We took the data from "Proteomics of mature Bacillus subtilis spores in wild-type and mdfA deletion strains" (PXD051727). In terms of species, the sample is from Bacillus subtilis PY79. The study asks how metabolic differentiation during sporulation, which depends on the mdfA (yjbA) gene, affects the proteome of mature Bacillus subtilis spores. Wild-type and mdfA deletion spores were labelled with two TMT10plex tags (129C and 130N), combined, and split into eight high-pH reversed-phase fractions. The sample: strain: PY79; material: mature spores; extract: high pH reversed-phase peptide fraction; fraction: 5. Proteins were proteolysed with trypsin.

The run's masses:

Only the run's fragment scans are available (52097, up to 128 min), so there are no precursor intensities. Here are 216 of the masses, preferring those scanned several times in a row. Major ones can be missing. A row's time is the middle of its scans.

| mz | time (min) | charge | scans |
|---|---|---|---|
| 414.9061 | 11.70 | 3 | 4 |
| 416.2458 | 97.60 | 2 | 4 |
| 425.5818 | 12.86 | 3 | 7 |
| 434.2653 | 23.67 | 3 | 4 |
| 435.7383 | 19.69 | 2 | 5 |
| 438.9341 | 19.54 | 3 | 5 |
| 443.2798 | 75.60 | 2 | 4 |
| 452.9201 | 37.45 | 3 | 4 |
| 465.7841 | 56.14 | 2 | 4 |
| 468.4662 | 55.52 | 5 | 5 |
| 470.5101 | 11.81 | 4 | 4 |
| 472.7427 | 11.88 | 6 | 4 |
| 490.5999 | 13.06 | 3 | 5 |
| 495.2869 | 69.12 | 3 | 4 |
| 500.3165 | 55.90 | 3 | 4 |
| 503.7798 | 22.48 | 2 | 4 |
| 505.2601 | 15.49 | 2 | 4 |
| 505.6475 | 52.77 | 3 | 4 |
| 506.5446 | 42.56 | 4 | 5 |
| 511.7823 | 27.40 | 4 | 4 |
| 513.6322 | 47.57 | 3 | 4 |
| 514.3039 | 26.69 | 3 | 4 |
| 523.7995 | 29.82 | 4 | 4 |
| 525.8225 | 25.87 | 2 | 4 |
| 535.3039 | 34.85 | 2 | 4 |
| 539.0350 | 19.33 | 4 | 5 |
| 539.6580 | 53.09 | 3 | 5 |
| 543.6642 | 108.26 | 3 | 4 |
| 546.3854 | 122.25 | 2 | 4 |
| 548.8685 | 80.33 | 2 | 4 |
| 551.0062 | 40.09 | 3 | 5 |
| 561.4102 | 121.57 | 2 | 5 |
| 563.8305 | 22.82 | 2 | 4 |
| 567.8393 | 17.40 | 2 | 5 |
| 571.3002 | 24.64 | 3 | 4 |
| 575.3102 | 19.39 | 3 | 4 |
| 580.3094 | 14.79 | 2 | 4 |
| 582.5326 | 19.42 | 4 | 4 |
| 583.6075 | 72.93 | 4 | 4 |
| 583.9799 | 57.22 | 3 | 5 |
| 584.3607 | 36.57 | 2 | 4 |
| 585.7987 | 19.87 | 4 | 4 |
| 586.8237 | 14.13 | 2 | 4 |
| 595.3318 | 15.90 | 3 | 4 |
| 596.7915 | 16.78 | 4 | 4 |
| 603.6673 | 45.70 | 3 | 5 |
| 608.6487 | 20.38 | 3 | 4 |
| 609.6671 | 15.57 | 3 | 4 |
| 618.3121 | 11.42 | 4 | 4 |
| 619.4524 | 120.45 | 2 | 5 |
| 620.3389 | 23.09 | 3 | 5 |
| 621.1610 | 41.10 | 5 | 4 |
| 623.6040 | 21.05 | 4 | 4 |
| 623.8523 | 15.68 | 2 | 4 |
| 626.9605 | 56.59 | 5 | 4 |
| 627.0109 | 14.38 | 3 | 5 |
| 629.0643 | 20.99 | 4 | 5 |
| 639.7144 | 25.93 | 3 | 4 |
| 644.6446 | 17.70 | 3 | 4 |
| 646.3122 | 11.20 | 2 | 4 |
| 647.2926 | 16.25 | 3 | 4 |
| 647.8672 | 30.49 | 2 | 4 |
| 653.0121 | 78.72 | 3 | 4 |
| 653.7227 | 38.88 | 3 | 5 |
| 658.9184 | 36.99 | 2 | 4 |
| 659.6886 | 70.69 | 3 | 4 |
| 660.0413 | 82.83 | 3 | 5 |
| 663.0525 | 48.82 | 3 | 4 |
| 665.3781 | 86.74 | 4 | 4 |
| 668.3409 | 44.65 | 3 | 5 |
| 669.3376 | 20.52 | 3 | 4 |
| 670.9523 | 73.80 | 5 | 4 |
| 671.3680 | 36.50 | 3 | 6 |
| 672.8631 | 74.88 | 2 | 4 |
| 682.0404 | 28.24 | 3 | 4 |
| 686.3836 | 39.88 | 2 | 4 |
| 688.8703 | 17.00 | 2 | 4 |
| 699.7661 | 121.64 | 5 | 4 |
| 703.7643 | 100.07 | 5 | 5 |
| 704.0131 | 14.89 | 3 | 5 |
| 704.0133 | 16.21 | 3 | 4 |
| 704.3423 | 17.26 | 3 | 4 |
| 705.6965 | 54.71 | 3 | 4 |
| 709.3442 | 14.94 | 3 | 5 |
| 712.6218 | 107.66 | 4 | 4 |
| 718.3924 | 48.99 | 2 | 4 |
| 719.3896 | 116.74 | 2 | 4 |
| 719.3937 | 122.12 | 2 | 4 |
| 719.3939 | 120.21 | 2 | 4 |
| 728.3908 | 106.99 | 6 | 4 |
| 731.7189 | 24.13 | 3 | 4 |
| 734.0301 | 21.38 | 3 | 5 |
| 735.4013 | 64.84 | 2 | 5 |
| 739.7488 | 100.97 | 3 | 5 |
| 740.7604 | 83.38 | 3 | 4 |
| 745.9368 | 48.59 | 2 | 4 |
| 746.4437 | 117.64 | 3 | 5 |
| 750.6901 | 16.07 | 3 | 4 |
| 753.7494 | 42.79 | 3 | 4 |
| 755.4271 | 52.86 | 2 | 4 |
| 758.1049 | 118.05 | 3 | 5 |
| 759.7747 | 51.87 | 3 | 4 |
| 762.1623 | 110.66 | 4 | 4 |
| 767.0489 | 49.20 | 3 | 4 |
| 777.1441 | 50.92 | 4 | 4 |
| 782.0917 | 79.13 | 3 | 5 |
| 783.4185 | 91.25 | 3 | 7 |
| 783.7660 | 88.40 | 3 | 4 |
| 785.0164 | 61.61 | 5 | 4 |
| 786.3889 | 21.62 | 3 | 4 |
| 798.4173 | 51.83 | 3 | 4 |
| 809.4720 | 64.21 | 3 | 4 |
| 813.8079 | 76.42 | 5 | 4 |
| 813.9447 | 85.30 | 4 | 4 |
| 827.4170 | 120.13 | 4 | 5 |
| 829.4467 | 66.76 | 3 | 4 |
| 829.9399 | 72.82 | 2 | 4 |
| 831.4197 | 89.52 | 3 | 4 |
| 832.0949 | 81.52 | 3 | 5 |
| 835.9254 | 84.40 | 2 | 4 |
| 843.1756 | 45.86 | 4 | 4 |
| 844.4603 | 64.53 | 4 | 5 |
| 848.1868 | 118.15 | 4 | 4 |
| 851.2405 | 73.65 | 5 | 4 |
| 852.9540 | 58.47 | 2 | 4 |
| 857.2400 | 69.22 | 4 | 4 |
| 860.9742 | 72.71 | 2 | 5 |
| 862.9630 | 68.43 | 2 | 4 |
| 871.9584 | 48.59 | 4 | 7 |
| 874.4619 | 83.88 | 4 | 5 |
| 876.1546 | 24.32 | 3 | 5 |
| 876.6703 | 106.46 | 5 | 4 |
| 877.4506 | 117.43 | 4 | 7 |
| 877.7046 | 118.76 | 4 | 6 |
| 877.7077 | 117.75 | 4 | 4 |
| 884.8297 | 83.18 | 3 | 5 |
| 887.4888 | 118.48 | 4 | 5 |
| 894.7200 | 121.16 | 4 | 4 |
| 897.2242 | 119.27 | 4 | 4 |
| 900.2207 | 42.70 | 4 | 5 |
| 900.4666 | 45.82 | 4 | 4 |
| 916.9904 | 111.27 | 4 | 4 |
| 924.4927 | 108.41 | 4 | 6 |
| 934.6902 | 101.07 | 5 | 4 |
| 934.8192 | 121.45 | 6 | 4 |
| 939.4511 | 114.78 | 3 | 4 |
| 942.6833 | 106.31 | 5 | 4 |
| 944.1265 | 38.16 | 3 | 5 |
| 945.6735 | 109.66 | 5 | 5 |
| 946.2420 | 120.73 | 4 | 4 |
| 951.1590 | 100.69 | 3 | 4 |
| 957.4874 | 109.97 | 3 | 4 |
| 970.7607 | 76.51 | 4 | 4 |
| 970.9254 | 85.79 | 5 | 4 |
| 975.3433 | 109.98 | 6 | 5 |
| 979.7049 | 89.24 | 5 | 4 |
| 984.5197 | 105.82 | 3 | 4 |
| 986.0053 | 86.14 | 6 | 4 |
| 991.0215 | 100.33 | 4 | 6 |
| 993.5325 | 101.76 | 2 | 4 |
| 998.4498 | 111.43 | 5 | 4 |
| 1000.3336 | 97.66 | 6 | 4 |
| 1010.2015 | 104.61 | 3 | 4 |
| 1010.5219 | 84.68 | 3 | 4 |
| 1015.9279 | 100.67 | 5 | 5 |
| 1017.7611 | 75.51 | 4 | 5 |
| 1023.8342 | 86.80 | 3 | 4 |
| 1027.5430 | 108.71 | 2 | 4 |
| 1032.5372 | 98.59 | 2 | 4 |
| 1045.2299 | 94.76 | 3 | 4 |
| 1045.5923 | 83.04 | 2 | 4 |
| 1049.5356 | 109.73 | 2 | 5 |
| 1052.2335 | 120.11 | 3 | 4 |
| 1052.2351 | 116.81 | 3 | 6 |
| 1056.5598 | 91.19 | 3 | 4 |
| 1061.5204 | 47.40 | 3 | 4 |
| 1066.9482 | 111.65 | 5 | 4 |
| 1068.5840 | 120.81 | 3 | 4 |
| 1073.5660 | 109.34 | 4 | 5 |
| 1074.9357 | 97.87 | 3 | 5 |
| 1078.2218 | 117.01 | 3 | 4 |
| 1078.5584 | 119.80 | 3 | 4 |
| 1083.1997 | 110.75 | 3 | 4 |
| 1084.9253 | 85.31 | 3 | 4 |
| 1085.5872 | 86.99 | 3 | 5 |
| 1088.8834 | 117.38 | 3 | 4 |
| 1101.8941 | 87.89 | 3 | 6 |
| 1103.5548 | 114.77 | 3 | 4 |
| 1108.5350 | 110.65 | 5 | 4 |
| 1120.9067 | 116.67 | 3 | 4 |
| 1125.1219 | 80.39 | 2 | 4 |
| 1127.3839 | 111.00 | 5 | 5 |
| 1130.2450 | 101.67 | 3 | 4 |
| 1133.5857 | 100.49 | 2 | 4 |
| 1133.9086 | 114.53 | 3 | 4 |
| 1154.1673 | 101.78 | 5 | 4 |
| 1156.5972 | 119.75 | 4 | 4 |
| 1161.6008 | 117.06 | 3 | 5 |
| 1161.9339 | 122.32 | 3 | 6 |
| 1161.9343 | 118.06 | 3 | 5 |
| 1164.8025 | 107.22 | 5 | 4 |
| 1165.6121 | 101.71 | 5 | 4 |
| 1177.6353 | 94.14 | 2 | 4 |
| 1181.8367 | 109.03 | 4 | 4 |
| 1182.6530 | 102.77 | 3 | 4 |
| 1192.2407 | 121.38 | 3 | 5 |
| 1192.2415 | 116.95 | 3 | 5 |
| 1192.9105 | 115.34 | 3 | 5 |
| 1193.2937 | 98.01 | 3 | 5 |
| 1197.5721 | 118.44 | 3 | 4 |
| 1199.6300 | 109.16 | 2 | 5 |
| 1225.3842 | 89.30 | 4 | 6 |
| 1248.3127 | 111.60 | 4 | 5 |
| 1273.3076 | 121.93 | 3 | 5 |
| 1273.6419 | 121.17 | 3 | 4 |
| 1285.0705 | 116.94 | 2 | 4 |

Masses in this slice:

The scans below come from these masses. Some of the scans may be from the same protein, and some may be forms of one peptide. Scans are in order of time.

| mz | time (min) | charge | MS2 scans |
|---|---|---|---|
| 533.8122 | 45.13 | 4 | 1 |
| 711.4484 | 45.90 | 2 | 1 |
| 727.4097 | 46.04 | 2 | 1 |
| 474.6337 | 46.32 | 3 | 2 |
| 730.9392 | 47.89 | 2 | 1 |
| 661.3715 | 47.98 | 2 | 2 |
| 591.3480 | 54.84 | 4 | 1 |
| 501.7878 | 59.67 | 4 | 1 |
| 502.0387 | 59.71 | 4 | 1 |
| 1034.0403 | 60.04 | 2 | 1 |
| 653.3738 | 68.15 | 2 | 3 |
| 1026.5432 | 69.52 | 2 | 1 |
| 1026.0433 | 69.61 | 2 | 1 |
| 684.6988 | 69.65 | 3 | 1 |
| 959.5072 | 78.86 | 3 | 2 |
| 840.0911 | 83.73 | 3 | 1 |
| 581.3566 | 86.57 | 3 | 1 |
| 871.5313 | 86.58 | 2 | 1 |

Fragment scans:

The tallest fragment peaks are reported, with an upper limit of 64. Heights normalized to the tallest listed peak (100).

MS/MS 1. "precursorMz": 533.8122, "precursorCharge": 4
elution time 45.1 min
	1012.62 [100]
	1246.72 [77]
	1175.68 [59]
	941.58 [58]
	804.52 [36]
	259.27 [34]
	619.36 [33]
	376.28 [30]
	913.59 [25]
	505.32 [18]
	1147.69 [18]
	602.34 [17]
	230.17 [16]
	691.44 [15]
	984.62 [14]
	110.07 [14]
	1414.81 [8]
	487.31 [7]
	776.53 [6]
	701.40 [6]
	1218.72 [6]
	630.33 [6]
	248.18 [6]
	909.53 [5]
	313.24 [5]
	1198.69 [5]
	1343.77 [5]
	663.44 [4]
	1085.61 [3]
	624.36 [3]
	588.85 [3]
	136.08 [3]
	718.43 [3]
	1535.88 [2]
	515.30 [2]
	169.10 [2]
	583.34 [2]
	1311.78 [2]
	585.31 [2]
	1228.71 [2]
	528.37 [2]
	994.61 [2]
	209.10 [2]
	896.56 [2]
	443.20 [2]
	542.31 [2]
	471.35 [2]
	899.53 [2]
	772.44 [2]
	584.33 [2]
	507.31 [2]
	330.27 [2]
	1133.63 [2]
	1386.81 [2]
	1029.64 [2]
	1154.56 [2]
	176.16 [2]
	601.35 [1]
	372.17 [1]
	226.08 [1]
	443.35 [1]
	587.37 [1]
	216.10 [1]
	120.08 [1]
Peak labels:
376.28: y1
505.32: y2
619.36: y3
718.43: y4
471.35: b2
528.37: b3
691.44: b4
804.52: b5
941.58: b6
1012.62: b7
1175.68: b8
1246.72: b9
1343.77: b10
1414.81: b11
487.31: y2-H2O
601.35: y3-H2O
602.34: y3-NH3
701.40: y4-NH3
772.44: y5-NH3
994.61: b7-H2O
1228.71: b9-H2O
330.27: a1
443.35: a2
663.44: a4
776.53: a5
913.59: a6
984.62: a7
1147.69: a8
1218.72: a9
1386.81: a11
169.10: AP internal
209.10: HA internal
372.17: HAY internal
443.20: HAYA internal
110.07: immonium H
136.08: immonium Y
230.17: cleaved tag
Match: K(+229.16)IGYLHAYAPAVNEK(+229.16), about even; or (+229.16)-KIGYLHAYAPAVNEK(+229.16), less likely
From: Uncharacterized protein YfkD (yfkD, O34579)

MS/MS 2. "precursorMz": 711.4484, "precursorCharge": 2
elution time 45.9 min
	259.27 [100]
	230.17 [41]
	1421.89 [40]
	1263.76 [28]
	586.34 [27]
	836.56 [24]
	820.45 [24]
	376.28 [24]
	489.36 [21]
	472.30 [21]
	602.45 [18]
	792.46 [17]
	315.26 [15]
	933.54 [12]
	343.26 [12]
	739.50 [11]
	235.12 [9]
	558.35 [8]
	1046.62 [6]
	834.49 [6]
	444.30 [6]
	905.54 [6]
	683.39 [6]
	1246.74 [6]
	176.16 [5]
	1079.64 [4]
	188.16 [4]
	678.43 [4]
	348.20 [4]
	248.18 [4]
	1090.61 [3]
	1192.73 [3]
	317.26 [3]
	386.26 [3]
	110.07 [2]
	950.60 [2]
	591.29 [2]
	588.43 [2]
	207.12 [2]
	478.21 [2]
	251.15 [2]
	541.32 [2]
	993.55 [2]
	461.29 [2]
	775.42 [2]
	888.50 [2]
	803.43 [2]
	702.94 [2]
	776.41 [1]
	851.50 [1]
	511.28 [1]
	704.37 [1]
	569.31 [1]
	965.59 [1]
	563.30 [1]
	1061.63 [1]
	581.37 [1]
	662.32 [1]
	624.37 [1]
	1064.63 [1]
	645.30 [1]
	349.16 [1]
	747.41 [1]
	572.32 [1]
Peak labels:
376.28: y1
489.36: y2
602.45: y3
739.50: y4
836.56: y5
950.60: y6
1079.64: y7
343.26: b1
472.30: b2
586.34: b3
683.39: b4
820.45: b5
933.54: b6
1046.62: b7
1061.63: y7-H2O
569.31: b3-NH3
803.43: b5-NH3
315.26: a1
444.30: a2
558.35: a3
792.46: a5
905.54: a6
702.94: parent-NH3^2+
1421.89: parent
207.12: PH-CO internal
235.12: PH internal
251.15: HL internal
348.20: PHL internal
349.16: NPH internal
461.29: PHLI internal
478.21: ENPH internal
110.07: immonium H
230.17: cleaved tag
Match: (+229.16)-IENPHLIK(+229.16), almost certain
From: Uncharacterized protein YfkD (yfkD, O34579)

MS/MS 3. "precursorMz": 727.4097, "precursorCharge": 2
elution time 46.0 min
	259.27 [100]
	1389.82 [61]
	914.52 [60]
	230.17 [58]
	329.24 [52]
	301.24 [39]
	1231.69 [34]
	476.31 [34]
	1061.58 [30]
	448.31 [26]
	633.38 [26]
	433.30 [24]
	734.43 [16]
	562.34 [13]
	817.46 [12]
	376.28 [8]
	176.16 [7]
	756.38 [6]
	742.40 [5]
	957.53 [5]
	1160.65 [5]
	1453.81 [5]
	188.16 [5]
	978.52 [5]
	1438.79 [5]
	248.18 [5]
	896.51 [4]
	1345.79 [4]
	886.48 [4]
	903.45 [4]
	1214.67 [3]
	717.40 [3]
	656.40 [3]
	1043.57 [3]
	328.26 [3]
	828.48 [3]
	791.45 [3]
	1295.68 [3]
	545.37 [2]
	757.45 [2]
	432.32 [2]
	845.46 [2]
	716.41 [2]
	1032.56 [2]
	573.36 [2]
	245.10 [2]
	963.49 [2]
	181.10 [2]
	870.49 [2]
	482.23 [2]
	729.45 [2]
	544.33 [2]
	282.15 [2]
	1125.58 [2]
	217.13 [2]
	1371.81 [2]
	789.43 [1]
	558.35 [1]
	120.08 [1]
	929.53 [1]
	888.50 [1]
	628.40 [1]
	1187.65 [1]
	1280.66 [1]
Peak labels:
376.28: y1
433.30: y2
562.34: y3
633.38: y4
734.43: y5
978.52: y7
1125.58: y8
329.24: b1
476.31: b2
573.36: b3
544.33: y3-H2O
716.41: y5-H2O
717.40: y5-NH3
817.46: y6-CH4SO
914.52: y7-CH4SO
1061.58: y8-CH4SO
656.40: b4-CH4SO
757.45: b5-CH4SO
828.48: b6-CH4SO
957.53: b7-CH4SO
301.24: a1
448.31: a2
545.37: a3
1453.81: parent
120.08: immonium F
230.17: cleaved tag
Match: (+229.16)-VFPM(+15.99)TAEGK(+229.16), almost certain
From: Transcription elongation factor GreA (greA, P80240)

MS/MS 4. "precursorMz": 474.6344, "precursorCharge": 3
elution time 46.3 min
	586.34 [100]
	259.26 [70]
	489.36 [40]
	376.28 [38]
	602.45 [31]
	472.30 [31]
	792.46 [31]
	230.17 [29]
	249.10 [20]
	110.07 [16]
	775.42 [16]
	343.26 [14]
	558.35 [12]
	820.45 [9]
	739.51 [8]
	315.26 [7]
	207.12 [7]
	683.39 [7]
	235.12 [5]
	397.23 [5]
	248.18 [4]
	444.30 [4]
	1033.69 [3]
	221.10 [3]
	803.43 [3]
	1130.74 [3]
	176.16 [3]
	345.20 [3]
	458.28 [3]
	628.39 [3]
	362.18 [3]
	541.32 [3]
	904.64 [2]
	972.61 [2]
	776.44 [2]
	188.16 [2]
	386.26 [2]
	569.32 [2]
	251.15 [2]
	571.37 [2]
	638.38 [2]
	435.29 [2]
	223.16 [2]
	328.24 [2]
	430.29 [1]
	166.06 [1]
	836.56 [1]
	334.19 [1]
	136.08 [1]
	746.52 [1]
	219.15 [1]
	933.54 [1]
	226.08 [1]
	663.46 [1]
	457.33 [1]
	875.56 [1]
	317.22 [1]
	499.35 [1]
The same neutral mass as scan 2, in a different charge state and at about the same time. The peaks in common include scan 2's b4, b5, b6, y1, y2, y3, y4 and y5.
Peak labels:
376.28: y1
489.36: y2
602.45: y3
739.51: y4
836.56: y5
343.26: b1
472.30: b2
586.34: b3
683.39: b4
820.45: b5
933.54: b6
569.32: b3-NH3
803.43: b5-NH3
315.26: a1
444.30: a2
558.35: a3
792.46: a5
207.12: PH-CO internal
223.16: HL-CO internal
235.12: PH internal
251.15: HL internal
110.07: immonium H
230.17: cleaved tag
Match: (+229.16)-IENPHLIK(+229.16), almost certain
From: Uncharacterized protein YfkD (yfkD, O34579)

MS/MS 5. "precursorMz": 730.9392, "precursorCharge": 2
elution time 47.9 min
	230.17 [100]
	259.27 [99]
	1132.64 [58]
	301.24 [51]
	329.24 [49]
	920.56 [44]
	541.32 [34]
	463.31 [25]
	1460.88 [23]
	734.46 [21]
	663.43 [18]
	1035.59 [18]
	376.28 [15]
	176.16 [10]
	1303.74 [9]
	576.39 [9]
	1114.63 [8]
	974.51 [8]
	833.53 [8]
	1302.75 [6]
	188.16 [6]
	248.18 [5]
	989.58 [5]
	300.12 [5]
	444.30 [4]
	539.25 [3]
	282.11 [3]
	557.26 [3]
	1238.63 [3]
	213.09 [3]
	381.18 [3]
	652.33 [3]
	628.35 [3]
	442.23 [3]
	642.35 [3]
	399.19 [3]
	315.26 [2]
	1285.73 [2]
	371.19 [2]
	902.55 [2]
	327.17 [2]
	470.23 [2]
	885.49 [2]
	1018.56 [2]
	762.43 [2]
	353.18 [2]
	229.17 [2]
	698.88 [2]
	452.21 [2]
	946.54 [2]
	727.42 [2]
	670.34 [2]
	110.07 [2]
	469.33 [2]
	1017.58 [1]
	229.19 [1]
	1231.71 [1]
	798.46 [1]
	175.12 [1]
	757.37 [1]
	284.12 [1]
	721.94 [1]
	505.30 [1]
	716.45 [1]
Peak labels:
376.28: y1
463.31: y2
576.39: y3
663.43: y4
734.46: y5
833.53: y6
920.56: y7
1035.59: y8
1132.64: y9
329.24: b1
541.32: b3
628.35: b4
727.42: b5
798.46: b6
885.49: b7
716.45: y5-H2O
902.55: y7-H2O
1017.58: y8-H2O
1018.56: y8-NH3
1114.63: y9-H2O
301.24: a1
721.94: parent-H2O^2+
1460.88: parent
213.09: PN(+0.98) internal
282.11: PN(+0.98)S-H2O internal
300.12: PN(+0.98)S internal
399.19: PN(+0.98)SV internal
470.23: PN(+0.98)SVA internal
557.26: PN(+0.98)SVAS internal
230.17: cleaved tag
Match: (+229.16)-VPN(+0.98)SVASISK(+229.16), almost certain
From: Uncharacterized protein YfkD (yfkD, O34579)

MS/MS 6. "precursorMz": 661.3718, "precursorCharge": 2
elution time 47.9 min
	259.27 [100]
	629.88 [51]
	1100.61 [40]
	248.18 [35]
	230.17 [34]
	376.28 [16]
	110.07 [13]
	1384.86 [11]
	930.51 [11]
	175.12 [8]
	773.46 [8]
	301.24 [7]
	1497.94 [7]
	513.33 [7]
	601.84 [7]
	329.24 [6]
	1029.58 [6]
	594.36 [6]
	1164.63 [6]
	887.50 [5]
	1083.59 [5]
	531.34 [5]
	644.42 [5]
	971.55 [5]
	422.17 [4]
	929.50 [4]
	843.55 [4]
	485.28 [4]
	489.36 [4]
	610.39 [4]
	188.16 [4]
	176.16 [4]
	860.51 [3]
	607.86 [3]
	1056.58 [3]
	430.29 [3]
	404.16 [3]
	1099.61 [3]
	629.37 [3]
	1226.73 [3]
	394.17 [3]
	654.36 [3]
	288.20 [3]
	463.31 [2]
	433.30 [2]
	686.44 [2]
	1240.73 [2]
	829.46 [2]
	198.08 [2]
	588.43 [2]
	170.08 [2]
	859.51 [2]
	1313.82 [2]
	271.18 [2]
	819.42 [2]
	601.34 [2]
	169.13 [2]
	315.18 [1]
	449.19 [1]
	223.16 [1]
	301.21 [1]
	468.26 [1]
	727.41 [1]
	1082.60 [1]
Peak labels:
175.12: y1
288.20: y2
329.24: b1
430.29: b2
531.34: b3
644.42: b4
773.46: b5
887.50: b6
271.18: y2-NH3
485.28: y4-CH4SO
727.41: y6-CH4SO
929.50: y8-CH4SO
301.24: a1
859.51: a6
629.37: parent-CH4SO^2+
230.17: cleaved tag
Match: (+229.16)-VTTLENM(+15.99)IR, highly likely
From: Transcription elongation factor GreA (greA, P80240)

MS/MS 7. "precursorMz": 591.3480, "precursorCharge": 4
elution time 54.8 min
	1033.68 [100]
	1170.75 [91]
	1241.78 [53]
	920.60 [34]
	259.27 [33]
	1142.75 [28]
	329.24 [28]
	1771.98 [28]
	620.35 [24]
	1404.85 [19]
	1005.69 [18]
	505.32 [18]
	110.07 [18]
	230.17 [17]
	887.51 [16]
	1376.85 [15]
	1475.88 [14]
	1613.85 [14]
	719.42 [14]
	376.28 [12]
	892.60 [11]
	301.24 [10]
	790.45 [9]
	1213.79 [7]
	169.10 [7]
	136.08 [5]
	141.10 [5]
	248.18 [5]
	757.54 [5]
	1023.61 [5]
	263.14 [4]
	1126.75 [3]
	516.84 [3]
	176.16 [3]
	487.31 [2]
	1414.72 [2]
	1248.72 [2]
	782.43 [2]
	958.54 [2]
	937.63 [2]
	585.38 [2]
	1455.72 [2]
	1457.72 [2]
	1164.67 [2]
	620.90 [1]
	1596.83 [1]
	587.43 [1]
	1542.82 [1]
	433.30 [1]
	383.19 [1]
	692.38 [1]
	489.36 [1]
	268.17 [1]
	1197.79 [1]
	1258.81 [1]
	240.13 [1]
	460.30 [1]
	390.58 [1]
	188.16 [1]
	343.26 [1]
Peak labels:
376.28: y1
505.32: y2
620.35: y3
719.42: y4
790.45: y5
887.51: y6
958.54: y7
587.43: b1
757.54: b3
920.60: b4
1033.68: b5
1170.75: b6
1241.78: b7
1404.85: b8
1475.88: b9
487.31: y2-H2O
892.60: a4
1005.69: a5
1142.75: a6
1213.79: a7
1376.85: a8
141.10: AP-CO internal
169.10: AP internal
240.13: APA internal
268.17: PAV internal
383.19: PAVN(+0.98) internal
110.07: immonium H
136.08: immonium Y
230.17: cleaved tag
Match: (+229.16)-K(+229.16)IGYLHAYAPAVN(+0.98)EK(+229.16), almost certain
From: Uncharacterized protein YfkD (yfkD, O34579)

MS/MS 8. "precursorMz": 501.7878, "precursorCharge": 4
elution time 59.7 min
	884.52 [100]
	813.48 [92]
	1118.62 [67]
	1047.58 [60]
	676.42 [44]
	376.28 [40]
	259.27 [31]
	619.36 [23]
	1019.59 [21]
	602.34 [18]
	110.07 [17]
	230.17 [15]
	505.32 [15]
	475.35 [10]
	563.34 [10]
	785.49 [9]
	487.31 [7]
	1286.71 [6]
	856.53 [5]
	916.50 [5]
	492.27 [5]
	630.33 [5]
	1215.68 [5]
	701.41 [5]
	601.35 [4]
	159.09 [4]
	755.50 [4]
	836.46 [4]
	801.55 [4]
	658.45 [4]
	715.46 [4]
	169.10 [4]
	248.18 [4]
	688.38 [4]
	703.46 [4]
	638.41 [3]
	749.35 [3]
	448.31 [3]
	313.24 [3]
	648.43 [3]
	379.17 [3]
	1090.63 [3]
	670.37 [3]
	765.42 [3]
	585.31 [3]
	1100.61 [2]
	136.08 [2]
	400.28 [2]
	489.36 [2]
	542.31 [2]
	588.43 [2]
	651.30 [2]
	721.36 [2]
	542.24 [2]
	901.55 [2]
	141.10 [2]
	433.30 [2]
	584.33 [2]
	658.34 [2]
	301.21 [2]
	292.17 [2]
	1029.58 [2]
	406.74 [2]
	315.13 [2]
Peak labels:
376.28: y1
505.32: y2
619.36: y3
400.28: b2
563.34: b3
676.42: b4
813.48: b5
884.52: b6
1047.58: b7
1118.62: b8
1215.68: b9
1286.71: b10
487.31: y2-H2O
601.35: y3-H2O
602.34: y3-NH3
701.41: y4-NH3
1029.58: b7-H2O
1100.61: b8-H2O
648.43: a4
785.49: a5
856.53: a6
1019.59: a7
1090.63: a8
141.10: AP-CO internal
169.10: AP internal
110.07: immonium H
136.08: immonium Y
230.17: cleaved tag
Match: (+229.16)-IGYLHAYAPAVNEK(+229.16), almost certain
From: Uncharacterized protein YfkD (yfkD, O34579)

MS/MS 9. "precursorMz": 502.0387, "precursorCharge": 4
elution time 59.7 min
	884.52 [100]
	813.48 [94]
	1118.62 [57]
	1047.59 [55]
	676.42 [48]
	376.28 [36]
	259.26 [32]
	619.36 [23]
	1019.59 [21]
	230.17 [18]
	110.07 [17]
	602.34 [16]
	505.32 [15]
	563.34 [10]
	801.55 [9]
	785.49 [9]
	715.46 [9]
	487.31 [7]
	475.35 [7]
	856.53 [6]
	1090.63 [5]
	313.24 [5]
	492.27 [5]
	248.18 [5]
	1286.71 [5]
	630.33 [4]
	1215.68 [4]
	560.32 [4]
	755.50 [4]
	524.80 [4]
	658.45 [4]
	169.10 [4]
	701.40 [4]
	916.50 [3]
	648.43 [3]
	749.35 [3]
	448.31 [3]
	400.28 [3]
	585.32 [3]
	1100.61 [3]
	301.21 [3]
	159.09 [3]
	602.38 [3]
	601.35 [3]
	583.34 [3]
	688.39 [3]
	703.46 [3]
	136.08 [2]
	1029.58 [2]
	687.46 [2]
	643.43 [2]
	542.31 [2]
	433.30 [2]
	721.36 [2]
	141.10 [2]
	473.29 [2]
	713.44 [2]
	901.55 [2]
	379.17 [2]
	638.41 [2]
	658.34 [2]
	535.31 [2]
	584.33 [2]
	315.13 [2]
Peak labels:
376.28: y1
505.32: y2
619.36: y3
400.28: b2
563.34: b3
676.42: b4
813.48: b5
884.52: b6
1047.59: b7
1118.62: b8
1215.68: b9
1286.71: b10
487.31: y2-H2O
601.35: y3-H2O
602.34: y3-NH3
701.40: y4-NH3
1029.58: b7-H2O
1100.61: b8-H2O
648.43: a4
785.49: a5
856.53: a6
1019.59: a7
1090.63: a8
141.10: AP-CO internal
169.10: AP internal
110.07: immonium H
136.08: immonium Y
230.17: cleaved tag
Match: (+229.16)-IGYLHAYAPAVNEK(+229.16) at M+1, almost certain
From: Uncharacterized protein YfkD (yfkD, O34579)

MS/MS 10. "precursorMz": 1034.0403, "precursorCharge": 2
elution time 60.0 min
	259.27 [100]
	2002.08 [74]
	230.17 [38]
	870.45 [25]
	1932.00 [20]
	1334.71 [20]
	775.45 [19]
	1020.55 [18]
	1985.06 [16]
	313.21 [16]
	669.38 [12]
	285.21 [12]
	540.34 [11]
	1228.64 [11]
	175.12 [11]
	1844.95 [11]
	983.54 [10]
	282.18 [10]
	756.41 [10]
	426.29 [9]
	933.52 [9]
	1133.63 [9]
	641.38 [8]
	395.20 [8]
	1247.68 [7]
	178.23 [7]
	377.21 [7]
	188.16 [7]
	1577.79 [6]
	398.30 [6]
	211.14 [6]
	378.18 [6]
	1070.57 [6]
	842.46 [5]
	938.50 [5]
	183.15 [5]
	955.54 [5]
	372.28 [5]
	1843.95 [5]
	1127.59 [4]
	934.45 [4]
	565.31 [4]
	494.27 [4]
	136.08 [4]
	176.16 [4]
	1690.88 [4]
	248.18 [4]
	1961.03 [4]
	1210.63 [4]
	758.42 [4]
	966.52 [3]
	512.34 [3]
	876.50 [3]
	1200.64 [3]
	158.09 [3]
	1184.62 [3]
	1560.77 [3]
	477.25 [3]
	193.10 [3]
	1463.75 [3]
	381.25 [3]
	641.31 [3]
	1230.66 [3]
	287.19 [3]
Peak labels:
175.12: y1
395.20: y3
494.27: y4
565.31: y5
775.45: y7
876.50: y8
933.52: y9
1020.55: y10
1133.63: y11
1247.68: y12
1334.71: y13
1463.75: y14
1577.79: y15
1690.88: y16
377.21: b1
934.45: b6
158.09: y1-NH3
378.18: y3-NH3
477.25: y4-NH3
758.42: y7-NH3
1230.66: y12-NH3
1560.77: y15-NH3
426.29: b2-CH4SO
540.34: b3-CH4SO
669.38: b4-CH4SO
756.41: b5-CH4SO
870.45: b6-CH4SO
983.54: b7-CH4SO
1070.57: b8-CH4SO
1127.59: b9-CH4SO
1228.64: b10-CH4SO
282.18: PLA internal
381.25: PLAV internal
136.08: immonium Y
230.17: cleaved tag
Match: (+229.16)-M(+15.99)LNESNISGTPLAVGYR, almost certain
From: Uncharacterized protein YfkD (yfkD, O34579)

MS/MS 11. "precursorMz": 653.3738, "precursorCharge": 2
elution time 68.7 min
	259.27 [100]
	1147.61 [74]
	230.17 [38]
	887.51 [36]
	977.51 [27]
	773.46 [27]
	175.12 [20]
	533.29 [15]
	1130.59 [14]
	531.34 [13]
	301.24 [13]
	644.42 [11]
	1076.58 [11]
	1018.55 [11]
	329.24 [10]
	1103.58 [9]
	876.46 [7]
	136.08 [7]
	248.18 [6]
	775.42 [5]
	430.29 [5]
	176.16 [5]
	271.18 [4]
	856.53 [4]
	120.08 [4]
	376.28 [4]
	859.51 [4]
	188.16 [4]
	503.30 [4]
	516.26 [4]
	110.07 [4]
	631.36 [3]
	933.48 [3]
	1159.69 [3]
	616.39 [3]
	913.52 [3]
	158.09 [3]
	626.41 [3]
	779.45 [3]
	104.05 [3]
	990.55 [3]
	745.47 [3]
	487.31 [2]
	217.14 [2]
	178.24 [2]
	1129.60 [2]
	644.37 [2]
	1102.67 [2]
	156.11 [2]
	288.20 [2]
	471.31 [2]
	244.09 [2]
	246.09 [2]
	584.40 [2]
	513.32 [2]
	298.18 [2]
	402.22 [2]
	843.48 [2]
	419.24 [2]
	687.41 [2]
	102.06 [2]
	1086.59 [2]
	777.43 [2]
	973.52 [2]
Compared with scan 6, this peptide measures about 16.00 Da lighter. Recurring here: that scan's b1, b2, b3, b4, b5, b6, y1 and y2.
Peak labels:
175.12: y1
288.20: y2
419.24: y3
533.29: y4
775.42: y6
876.46: y7
977.51: y8
329.24: b1
430.29: b2
531.34: b3
644.42: b4
773.46: b5
887.51: b6
1018.55: b7
158.09: y1-NH3
271.18: y2-NH3
402.22: y3-NH3
516.26: y4-NH3
513.32: b3-H2O
626.41: b4-H2O
301.24: a1
745.47: a5
859.51: a6
990.55: a7
644.37: parent-H2O^2+
102.06: immonium E
104.05: immonium M
230.17: cleaved tag
Match: (+229.16)-VTTLENMIR, almost certain
From: Transcription elongation factor GreA (greA, P80240)

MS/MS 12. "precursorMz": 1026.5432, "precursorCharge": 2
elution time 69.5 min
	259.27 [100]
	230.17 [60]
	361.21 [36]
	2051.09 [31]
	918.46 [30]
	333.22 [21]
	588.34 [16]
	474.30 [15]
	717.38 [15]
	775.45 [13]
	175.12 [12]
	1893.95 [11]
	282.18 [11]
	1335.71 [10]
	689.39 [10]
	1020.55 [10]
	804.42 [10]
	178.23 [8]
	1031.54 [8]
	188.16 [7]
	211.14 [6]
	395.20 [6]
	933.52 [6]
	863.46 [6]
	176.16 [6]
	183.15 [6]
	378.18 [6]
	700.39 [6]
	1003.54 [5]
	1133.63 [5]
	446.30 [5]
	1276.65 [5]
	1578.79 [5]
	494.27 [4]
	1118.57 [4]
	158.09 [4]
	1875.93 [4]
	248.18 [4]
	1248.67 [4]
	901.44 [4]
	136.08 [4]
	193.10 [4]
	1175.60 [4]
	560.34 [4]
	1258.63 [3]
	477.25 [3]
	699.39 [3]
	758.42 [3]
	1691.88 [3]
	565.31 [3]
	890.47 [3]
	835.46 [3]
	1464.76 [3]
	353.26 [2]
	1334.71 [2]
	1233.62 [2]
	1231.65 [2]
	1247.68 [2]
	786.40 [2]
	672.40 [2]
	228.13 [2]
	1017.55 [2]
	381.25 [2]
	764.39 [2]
Peak labels:
175.12: y1
395.20: y3
494.27: y4
565.31: y5
775.45: y7
933.52: y9
1020.55: y10
1133.63: y11
1247.68: y12
1334.71: y13
361.21: b1
474.30: b2
588.34: b3
717.38: b4
804.42: b5
918.46: b6
1031.54: b7
1118.57: b8
1175.60: b9
1276.65: b10
158.09: y1-NH3
378.18: y3-NH3
477.25: y4-NH3
758.42: y7-NH3
786.40: b5-H2O
1258.63: b10-H2O
333.22: a1
446.30: a2
560.34: a3
689.39: a4
1003.54: a7
2051.09: parent
183.15: PL-CO internal
211.14: PL internal
228.13: LN internal
282.18: PLA internal
381.25: PLAV internal
136.08: immonium Y
230.17: cleaved tag
1248.67: y12 M+1
1335.71: y13 M+1
Match: (+229.16)-MLNESNISGTPLAVGYR at M+1, almost certain
From: Uncharacterized protein YfkD (yfkD, O34579)

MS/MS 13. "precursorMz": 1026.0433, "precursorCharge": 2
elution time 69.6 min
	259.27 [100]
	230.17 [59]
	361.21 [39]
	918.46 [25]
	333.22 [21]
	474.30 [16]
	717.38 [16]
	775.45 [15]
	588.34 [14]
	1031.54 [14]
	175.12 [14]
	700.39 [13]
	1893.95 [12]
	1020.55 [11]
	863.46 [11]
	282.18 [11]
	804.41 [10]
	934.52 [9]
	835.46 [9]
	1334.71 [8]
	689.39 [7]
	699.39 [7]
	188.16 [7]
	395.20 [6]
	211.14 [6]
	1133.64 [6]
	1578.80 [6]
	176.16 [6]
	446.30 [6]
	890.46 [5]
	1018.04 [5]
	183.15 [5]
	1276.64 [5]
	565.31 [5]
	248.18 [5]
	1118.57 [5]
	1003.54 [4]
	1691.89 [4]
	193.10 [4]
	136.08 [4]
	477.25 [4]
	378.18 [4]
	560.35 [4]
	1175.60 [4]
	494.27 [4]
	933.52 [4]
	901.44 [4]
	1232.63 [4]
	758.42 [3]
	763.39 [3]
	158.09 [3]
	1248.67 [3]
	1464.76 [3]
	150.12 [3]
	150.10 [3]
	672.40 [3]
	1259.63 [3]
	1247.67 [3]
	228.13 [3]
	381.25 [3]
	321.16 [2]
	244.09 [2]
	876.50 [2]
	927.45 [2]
Against scan 10, this peptide measures about 15.99 Da lighter. Shared peaks include scan 10's y5, y7, y8, y9, y10, y11, y12 and y13. Moved by the same mass: that scan's b1 to 361.21, b6 to 918.46.
Peak labels:
175.12: y1
395.20: y3
494.27: y4
565.31: y5
775.45: y7
876.50: y8
933.52: y9
1020.55: y10
1133.64: y11
1247.67: y12
1334.71: y13
361.21: b1
474.30: b2
588.34: b3
717.38: b4
804.41: b5
918.46: b6
1031.54: b7
1118.57: b8
1175.60: b9
1276.64: b10
158.09: y1-NH3
321.16: y2-NH3
378.18: y3-NH3
477.25: y4-NH3
758.42: y7-NH3
901.44: b6-NH3
333.22: a1
446.30: a2
560.35: a3
689.39: a4
890.46: a6
183.15: PL-CO internal
211.14: PL internal
228.13: LN internal
244.09: NE internal
282.18: PLA internal
381.25: PLAV internal
136.08: immonium Y
230.17: cleaved tag
1248.67: y12 M+1
Match: (+229.16)-MLNESNISGTPLAVGYR, almost certain
From: Uncharacterized protein YfkD (yfkD, O34579)

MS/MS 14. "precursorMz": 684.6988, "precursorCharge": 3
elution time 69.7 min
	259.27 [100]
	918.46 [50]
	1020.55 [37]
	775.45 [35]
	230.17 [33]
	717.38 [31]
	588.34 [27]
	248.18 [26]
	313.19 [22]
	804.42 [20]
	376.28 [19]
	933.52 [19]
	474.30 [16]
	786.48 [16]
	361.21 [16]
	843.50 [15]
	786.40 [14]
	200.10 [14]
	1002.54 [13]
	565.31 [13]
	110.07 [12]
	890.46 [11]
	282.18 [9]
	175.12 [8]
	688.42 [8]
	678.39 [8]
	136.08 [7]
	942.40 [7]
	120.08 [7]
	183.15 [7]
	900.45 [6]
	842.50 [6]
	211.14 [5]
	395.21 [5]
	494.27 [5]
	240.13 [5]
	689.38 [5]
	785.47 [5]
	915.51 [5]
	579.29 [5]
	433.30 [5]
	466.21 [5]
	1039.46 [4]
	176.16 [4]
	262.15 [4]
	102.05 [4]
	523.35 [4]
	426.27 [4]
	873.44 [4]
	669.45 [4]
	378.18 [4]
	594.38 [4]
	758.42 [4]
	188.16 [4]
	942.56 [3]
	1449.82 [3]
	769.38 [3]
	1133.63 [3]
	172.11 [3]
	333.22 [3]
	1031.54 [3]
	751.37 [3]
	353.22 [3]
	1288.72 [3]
Peak labels:
175.12: y1
395.21: y3
494.27: y4
565.31: y5
678.39: y6
775.45: y7
933.52: y9
1020.55: y10
1133.63: y11
361.21: b1
474.30: b2
588.34: b3
717.38: b4
804.42: b5
918.46: b6
1031.54: b7
378.18: y3-NH3
758.42: y7-NH3
915.51: y9-H2O
1002.54: y10-H2O
786.40: b5-H2O
900.45: b6-H2O
333.22: a1
890.46: a6
183.15: PL-CO internal
211.14: PL internal
282.18: PLA internal
102.05: immonium E
136.08: immonium Y
230.17: cleaved tag
Match: (+229.16)-MLNESNISGTPLAVGYR at M+1, almost certain
From: Uncharacterized protein YfkD (yfkD, O34579)

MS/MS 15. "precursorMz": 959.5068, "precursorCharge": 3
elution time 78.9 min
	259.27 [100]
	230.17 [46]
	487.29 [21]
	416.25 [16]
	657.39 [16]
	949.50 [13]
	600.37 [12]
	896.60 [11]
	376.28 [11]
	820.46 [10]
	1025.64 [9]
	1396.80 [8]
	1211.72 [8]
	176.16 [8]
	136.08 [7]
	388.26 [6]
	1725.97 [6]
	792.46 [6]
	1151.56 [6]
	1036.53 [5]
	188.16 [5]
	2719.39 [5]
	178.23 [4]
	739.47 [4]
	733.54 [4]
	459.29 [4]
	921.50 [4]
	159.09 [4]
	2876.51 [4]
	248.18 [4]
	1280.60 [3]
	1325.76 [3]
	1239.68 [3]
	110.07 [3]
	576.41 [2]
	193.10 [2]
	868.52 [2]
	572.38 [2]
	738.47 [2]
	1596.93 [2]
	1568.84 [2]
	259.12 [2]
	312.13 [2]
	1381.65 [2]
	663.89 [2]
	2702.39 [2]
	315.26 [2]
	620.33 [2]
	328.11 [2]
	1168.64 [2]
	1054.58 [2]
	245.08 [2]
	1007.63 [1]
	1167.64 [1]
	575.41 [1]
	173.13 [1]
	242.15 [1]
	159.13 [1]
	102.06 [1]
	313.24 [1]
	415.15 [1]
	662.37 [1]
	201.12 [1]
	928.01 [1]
Peak labels:
376.28: y1
733.54: y2
896.60: y3
1025.64: y4
1211.72: y5
1325.76: y6
1396.80: y7
1596.93: y9
1725.97: y10
416.25: b1
487.29: b2
600.37: b3
657.39: b4
820.46: b5
949.50: b6
1036.53: b7
1151.56: b8
1280.60: b9
1381.65: b10
1007.63: y4-H2O
388.26: a1
459.29: a2
572.38: a3
792.46: a5
921.50: a6
2876.51: parent
173.13: TV-CO internal
201.12: TV internal
242.15: ALG internal
245.08: N(+0.98)E internal
102.06: immonium E
136.08: immonium Y
159.09: immonium W
230.17: cleaved tag
Match: (+229.16)-WALGYESN(+0.98)ETVANWEYK(+229.16)K(+229.16), almost certain
From: Uncharacterized protein YfkD (yfkD, O34579)

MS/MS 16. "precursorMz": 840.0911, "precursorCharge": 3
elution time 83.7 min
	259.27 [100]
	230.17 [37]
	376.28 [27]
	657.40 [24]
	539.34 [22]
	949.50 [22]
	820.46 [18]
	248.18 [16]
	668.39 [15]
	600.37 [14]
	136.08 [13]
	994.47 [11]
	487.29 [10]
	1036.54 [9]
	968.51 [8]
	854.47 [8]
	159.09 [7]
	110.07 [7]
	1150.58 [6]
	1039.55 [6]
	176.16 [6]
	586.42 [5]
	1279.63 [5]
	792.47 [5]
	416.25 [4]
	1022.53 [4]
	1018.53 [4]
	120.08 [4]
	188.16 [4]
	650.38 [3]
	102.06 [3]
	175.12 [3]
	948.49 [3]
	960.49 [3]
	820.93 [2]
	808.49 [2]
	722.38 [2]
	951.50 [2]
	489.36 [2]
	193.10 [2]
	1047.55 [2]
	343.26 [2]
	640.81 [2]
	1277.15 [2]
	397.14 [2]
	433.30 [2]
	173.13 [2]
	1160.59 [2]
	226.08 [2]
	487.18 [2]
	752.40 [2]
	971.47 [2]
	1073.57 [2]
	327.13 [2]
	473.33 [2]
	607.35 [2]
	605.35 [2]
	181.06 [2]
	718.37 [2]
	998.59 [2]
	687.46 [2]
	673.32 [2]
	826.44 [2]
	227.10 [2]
Against scan 15, the neutral mass is about 358.25 Da lighter. The peaks in common include scan 15's b1, b2, b3, b4, b5, b6, b7 and y1.
Peak labels:
376.28: y1
539.34: y2
668.39: y3
854.47: y4
968.51: y5
1039.55: y6
416.25: b1
487.29: b2
600.37: b3
657.40: b4
820.46: b5
949.50: b6
1036.54: b7
1150.58: b8
1279.63: b9
650.38: y3-H2O
1018.53: b7-H2O
792.47: a5
102.06: immonium E
136.08: immonium Y
159.09: immonium W
230.17: cleaved tag
Match: (+229.16)-WALGYESNETVANWEYK(+229.16), almost certain
From: Uncharacterized protein YfkD (yfkD, O34579)

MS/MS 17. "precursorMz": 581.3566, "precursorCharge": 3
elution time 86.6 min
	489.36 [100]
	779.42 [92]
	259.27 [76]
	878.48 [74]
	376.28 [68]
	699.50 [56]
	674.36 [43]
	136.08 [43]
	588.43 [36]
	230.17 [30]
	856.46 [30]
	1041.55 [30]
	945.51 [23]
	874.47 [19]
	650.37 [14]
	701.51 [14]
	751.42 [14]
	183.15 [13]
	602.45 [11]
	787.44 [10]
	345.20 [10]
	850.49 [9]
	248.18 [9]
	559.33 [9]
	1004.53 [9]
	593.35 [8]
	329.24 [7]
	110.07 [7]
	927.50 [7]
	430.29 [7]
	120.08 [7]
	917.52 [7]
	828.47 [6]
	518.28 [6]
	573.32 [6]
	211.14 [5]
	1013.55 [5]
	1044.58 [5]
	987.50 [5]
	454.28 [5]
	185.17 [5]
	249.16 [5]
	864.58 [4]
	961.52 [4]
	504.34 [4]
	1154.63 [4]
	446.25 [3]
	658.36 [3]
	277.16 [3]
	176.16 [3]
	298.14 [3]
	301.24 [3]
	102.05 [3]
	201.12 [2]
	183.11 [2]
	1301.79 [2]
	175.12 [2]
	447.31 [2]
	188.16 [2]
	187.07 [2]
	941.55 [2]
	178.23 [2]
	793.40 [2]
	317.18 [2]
Peak labels:
376.28: y1
489.36: y2
588.43: y3
701.51: y4
864.58: y5
329.24: b1
430.29: b2
593.35: b3
650.37: b4
779.42: b5
878.48: b6
1041.55: b7
1154.63: b8
301.24: a1
751.42: a5
850.49: a6
1013.55: a7
187.07: GE internal
249.16: YL-CO internal
277.16: YL internal
102.05: immonium E
136.08: immonium Y
230.17: cleaved tag
Match: (+229.16)-VTYGEVYLVLK(+229.16), almost certain
From: Uncharacterized protein YfkD (yfkD, O34579)
Looks chimeric with: (+229.16)-EALDLGLVSIGAK(+229.16) (3+), giving y2 447.31, y3 504.34, b4 658.36, b6 828.47, b7 941.55

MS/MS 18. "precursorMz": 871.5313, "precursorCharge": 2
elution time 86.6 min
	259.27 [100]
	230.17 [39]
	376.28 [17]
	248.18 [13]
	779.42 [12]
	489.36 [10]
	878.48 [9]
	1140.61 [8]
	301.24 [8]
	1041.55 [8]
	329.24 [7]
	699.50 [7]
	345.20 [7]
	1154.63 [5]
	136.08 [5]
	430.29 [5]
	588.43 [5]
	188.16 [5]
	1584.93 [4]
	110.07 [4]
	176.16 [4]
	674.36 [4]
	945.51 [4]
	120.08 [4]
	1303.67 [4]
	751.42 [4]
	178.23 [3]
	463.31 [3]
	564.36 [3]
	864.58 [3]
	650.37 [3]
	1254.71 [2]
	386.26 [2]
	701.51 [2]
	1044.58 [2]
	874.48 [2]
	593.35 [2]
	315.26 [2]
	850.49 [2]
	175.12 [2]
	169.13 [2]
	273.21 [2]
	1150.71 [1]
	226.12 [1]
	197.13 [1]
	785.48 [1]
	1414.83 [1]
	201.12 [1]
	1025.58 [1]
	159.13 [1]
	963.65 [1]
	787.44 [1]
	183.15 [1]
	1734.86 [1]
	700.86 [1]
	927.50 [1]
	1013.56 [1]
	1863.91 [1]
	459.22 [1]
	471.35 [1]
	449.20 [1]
The same neutral mass as scan 17, at another charge and at about the same time. Shared peaks include scan 17's b6, b7, b8, y1, y2, y3, y4 and y5.
Peak labels:
376.28: y1
489.36: y2
588.43: y3
701.51: y4
864.58: y5
963.65: y6
329.24: b1
430.29: b2
593.35: b3
650.37: b4
779.42: b5
878.48: b6
1041.55: b7
1154.63: b8
471.35: y2-H2O
301.24: a1
751.42: a5
850.49: a6
1013.56: a7
449.20: YGEV internal
136.08: immonium Y
230.17: cleaved tag
Match: (+229.16)-VTYGEVYLVLK(+229.16), almost certain
From: Uncharacterized protein YfkD (yfkD, O34579)

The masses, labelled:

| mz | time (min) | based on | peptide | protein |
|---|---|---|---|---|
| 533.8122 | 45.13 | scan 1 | K(+229.16)IGYLHAYAPAVNEK(+229.16) (site uncertain) | yfkD |
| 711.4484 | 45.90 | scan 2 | (+229.16)-IENPHLIK(+229.16) | yfkD |
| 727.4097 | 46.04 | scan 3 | (+229.16)-VFPM(+15.99)TAEGK(+229.16) | greA |
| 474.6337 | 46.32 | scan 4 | (+229.16)-IENPHLIK(+229.16) | yfkD |
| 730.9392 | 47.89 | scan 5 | (+229.16)-VPN(+0.98)SVASISK(+229.16) | yfkD |
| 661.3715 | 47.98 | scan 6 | (+229.16)-VTTLENM(+15.99)IR | greA |
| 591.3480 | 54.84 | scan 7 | (+229.16)-K(+229.16)IGYLHAYAPAVN(+0.98)EK(+229.16) | yfkD |
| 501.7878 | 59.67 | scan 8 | (+229.16)-IGYLHAYAPAVNEK(+229.16) | yfkD |
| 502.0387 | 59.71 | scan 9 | (+229.16)-IGYLHAYAPAVNEK(+229.16) at M+1 | yfkD |
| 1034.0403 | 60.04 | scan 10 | (+229.16)-M(+15.99)LNESNISGTPLAVGYR | yfkD |
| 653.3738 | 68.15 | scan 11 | (+229.16)-VTTLENMIR | greA |
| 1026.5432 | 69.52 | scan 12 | (+229.16)-MLNESNISGTPLAVGYR at M+1 | yfkD |
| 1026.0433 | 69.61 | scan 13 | (+229.16)-MLNESNISGTPLAVGYR | yfkD |
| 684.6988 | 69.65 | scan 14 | (+229.16)-MLNESNISGTPLAVGYR at M+1 | yfkD |
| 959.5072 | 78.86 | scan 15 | (+229.16)-WALGYESN(+0.98)ETVANWEYK(+229.16)K(+229.16) | yfkD |
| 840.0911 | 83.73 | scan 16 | (+229.16)-WALGYESNETVANWEYK(+229.16) | yfkD |
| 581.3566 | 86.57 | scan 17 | (+229.16)-VTYGEVYLVLK(+229.16) | yfkD |
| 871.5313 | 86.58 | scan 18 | (+229.16)-VTYGEVYLVLK(+229.16) | yfkD |

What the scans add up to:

- Scans 1, 2, 4, 5, 7, 8, 9, 10, 12, 13, 14, 15, 16, 17 and 18: 8 peptides of Uncharacterized protein YfkD (yfkD, O34579). These scans cover residues 32-41, 72-96, 104-121, 200-214 and 217-227 of its 264 residues.
- Scans 3, 6 and 11: 2 peptides of Transcription elongation factor GreA (greA, P80240). These scans cover residues 6-14 and 65-73 of its 157 residues.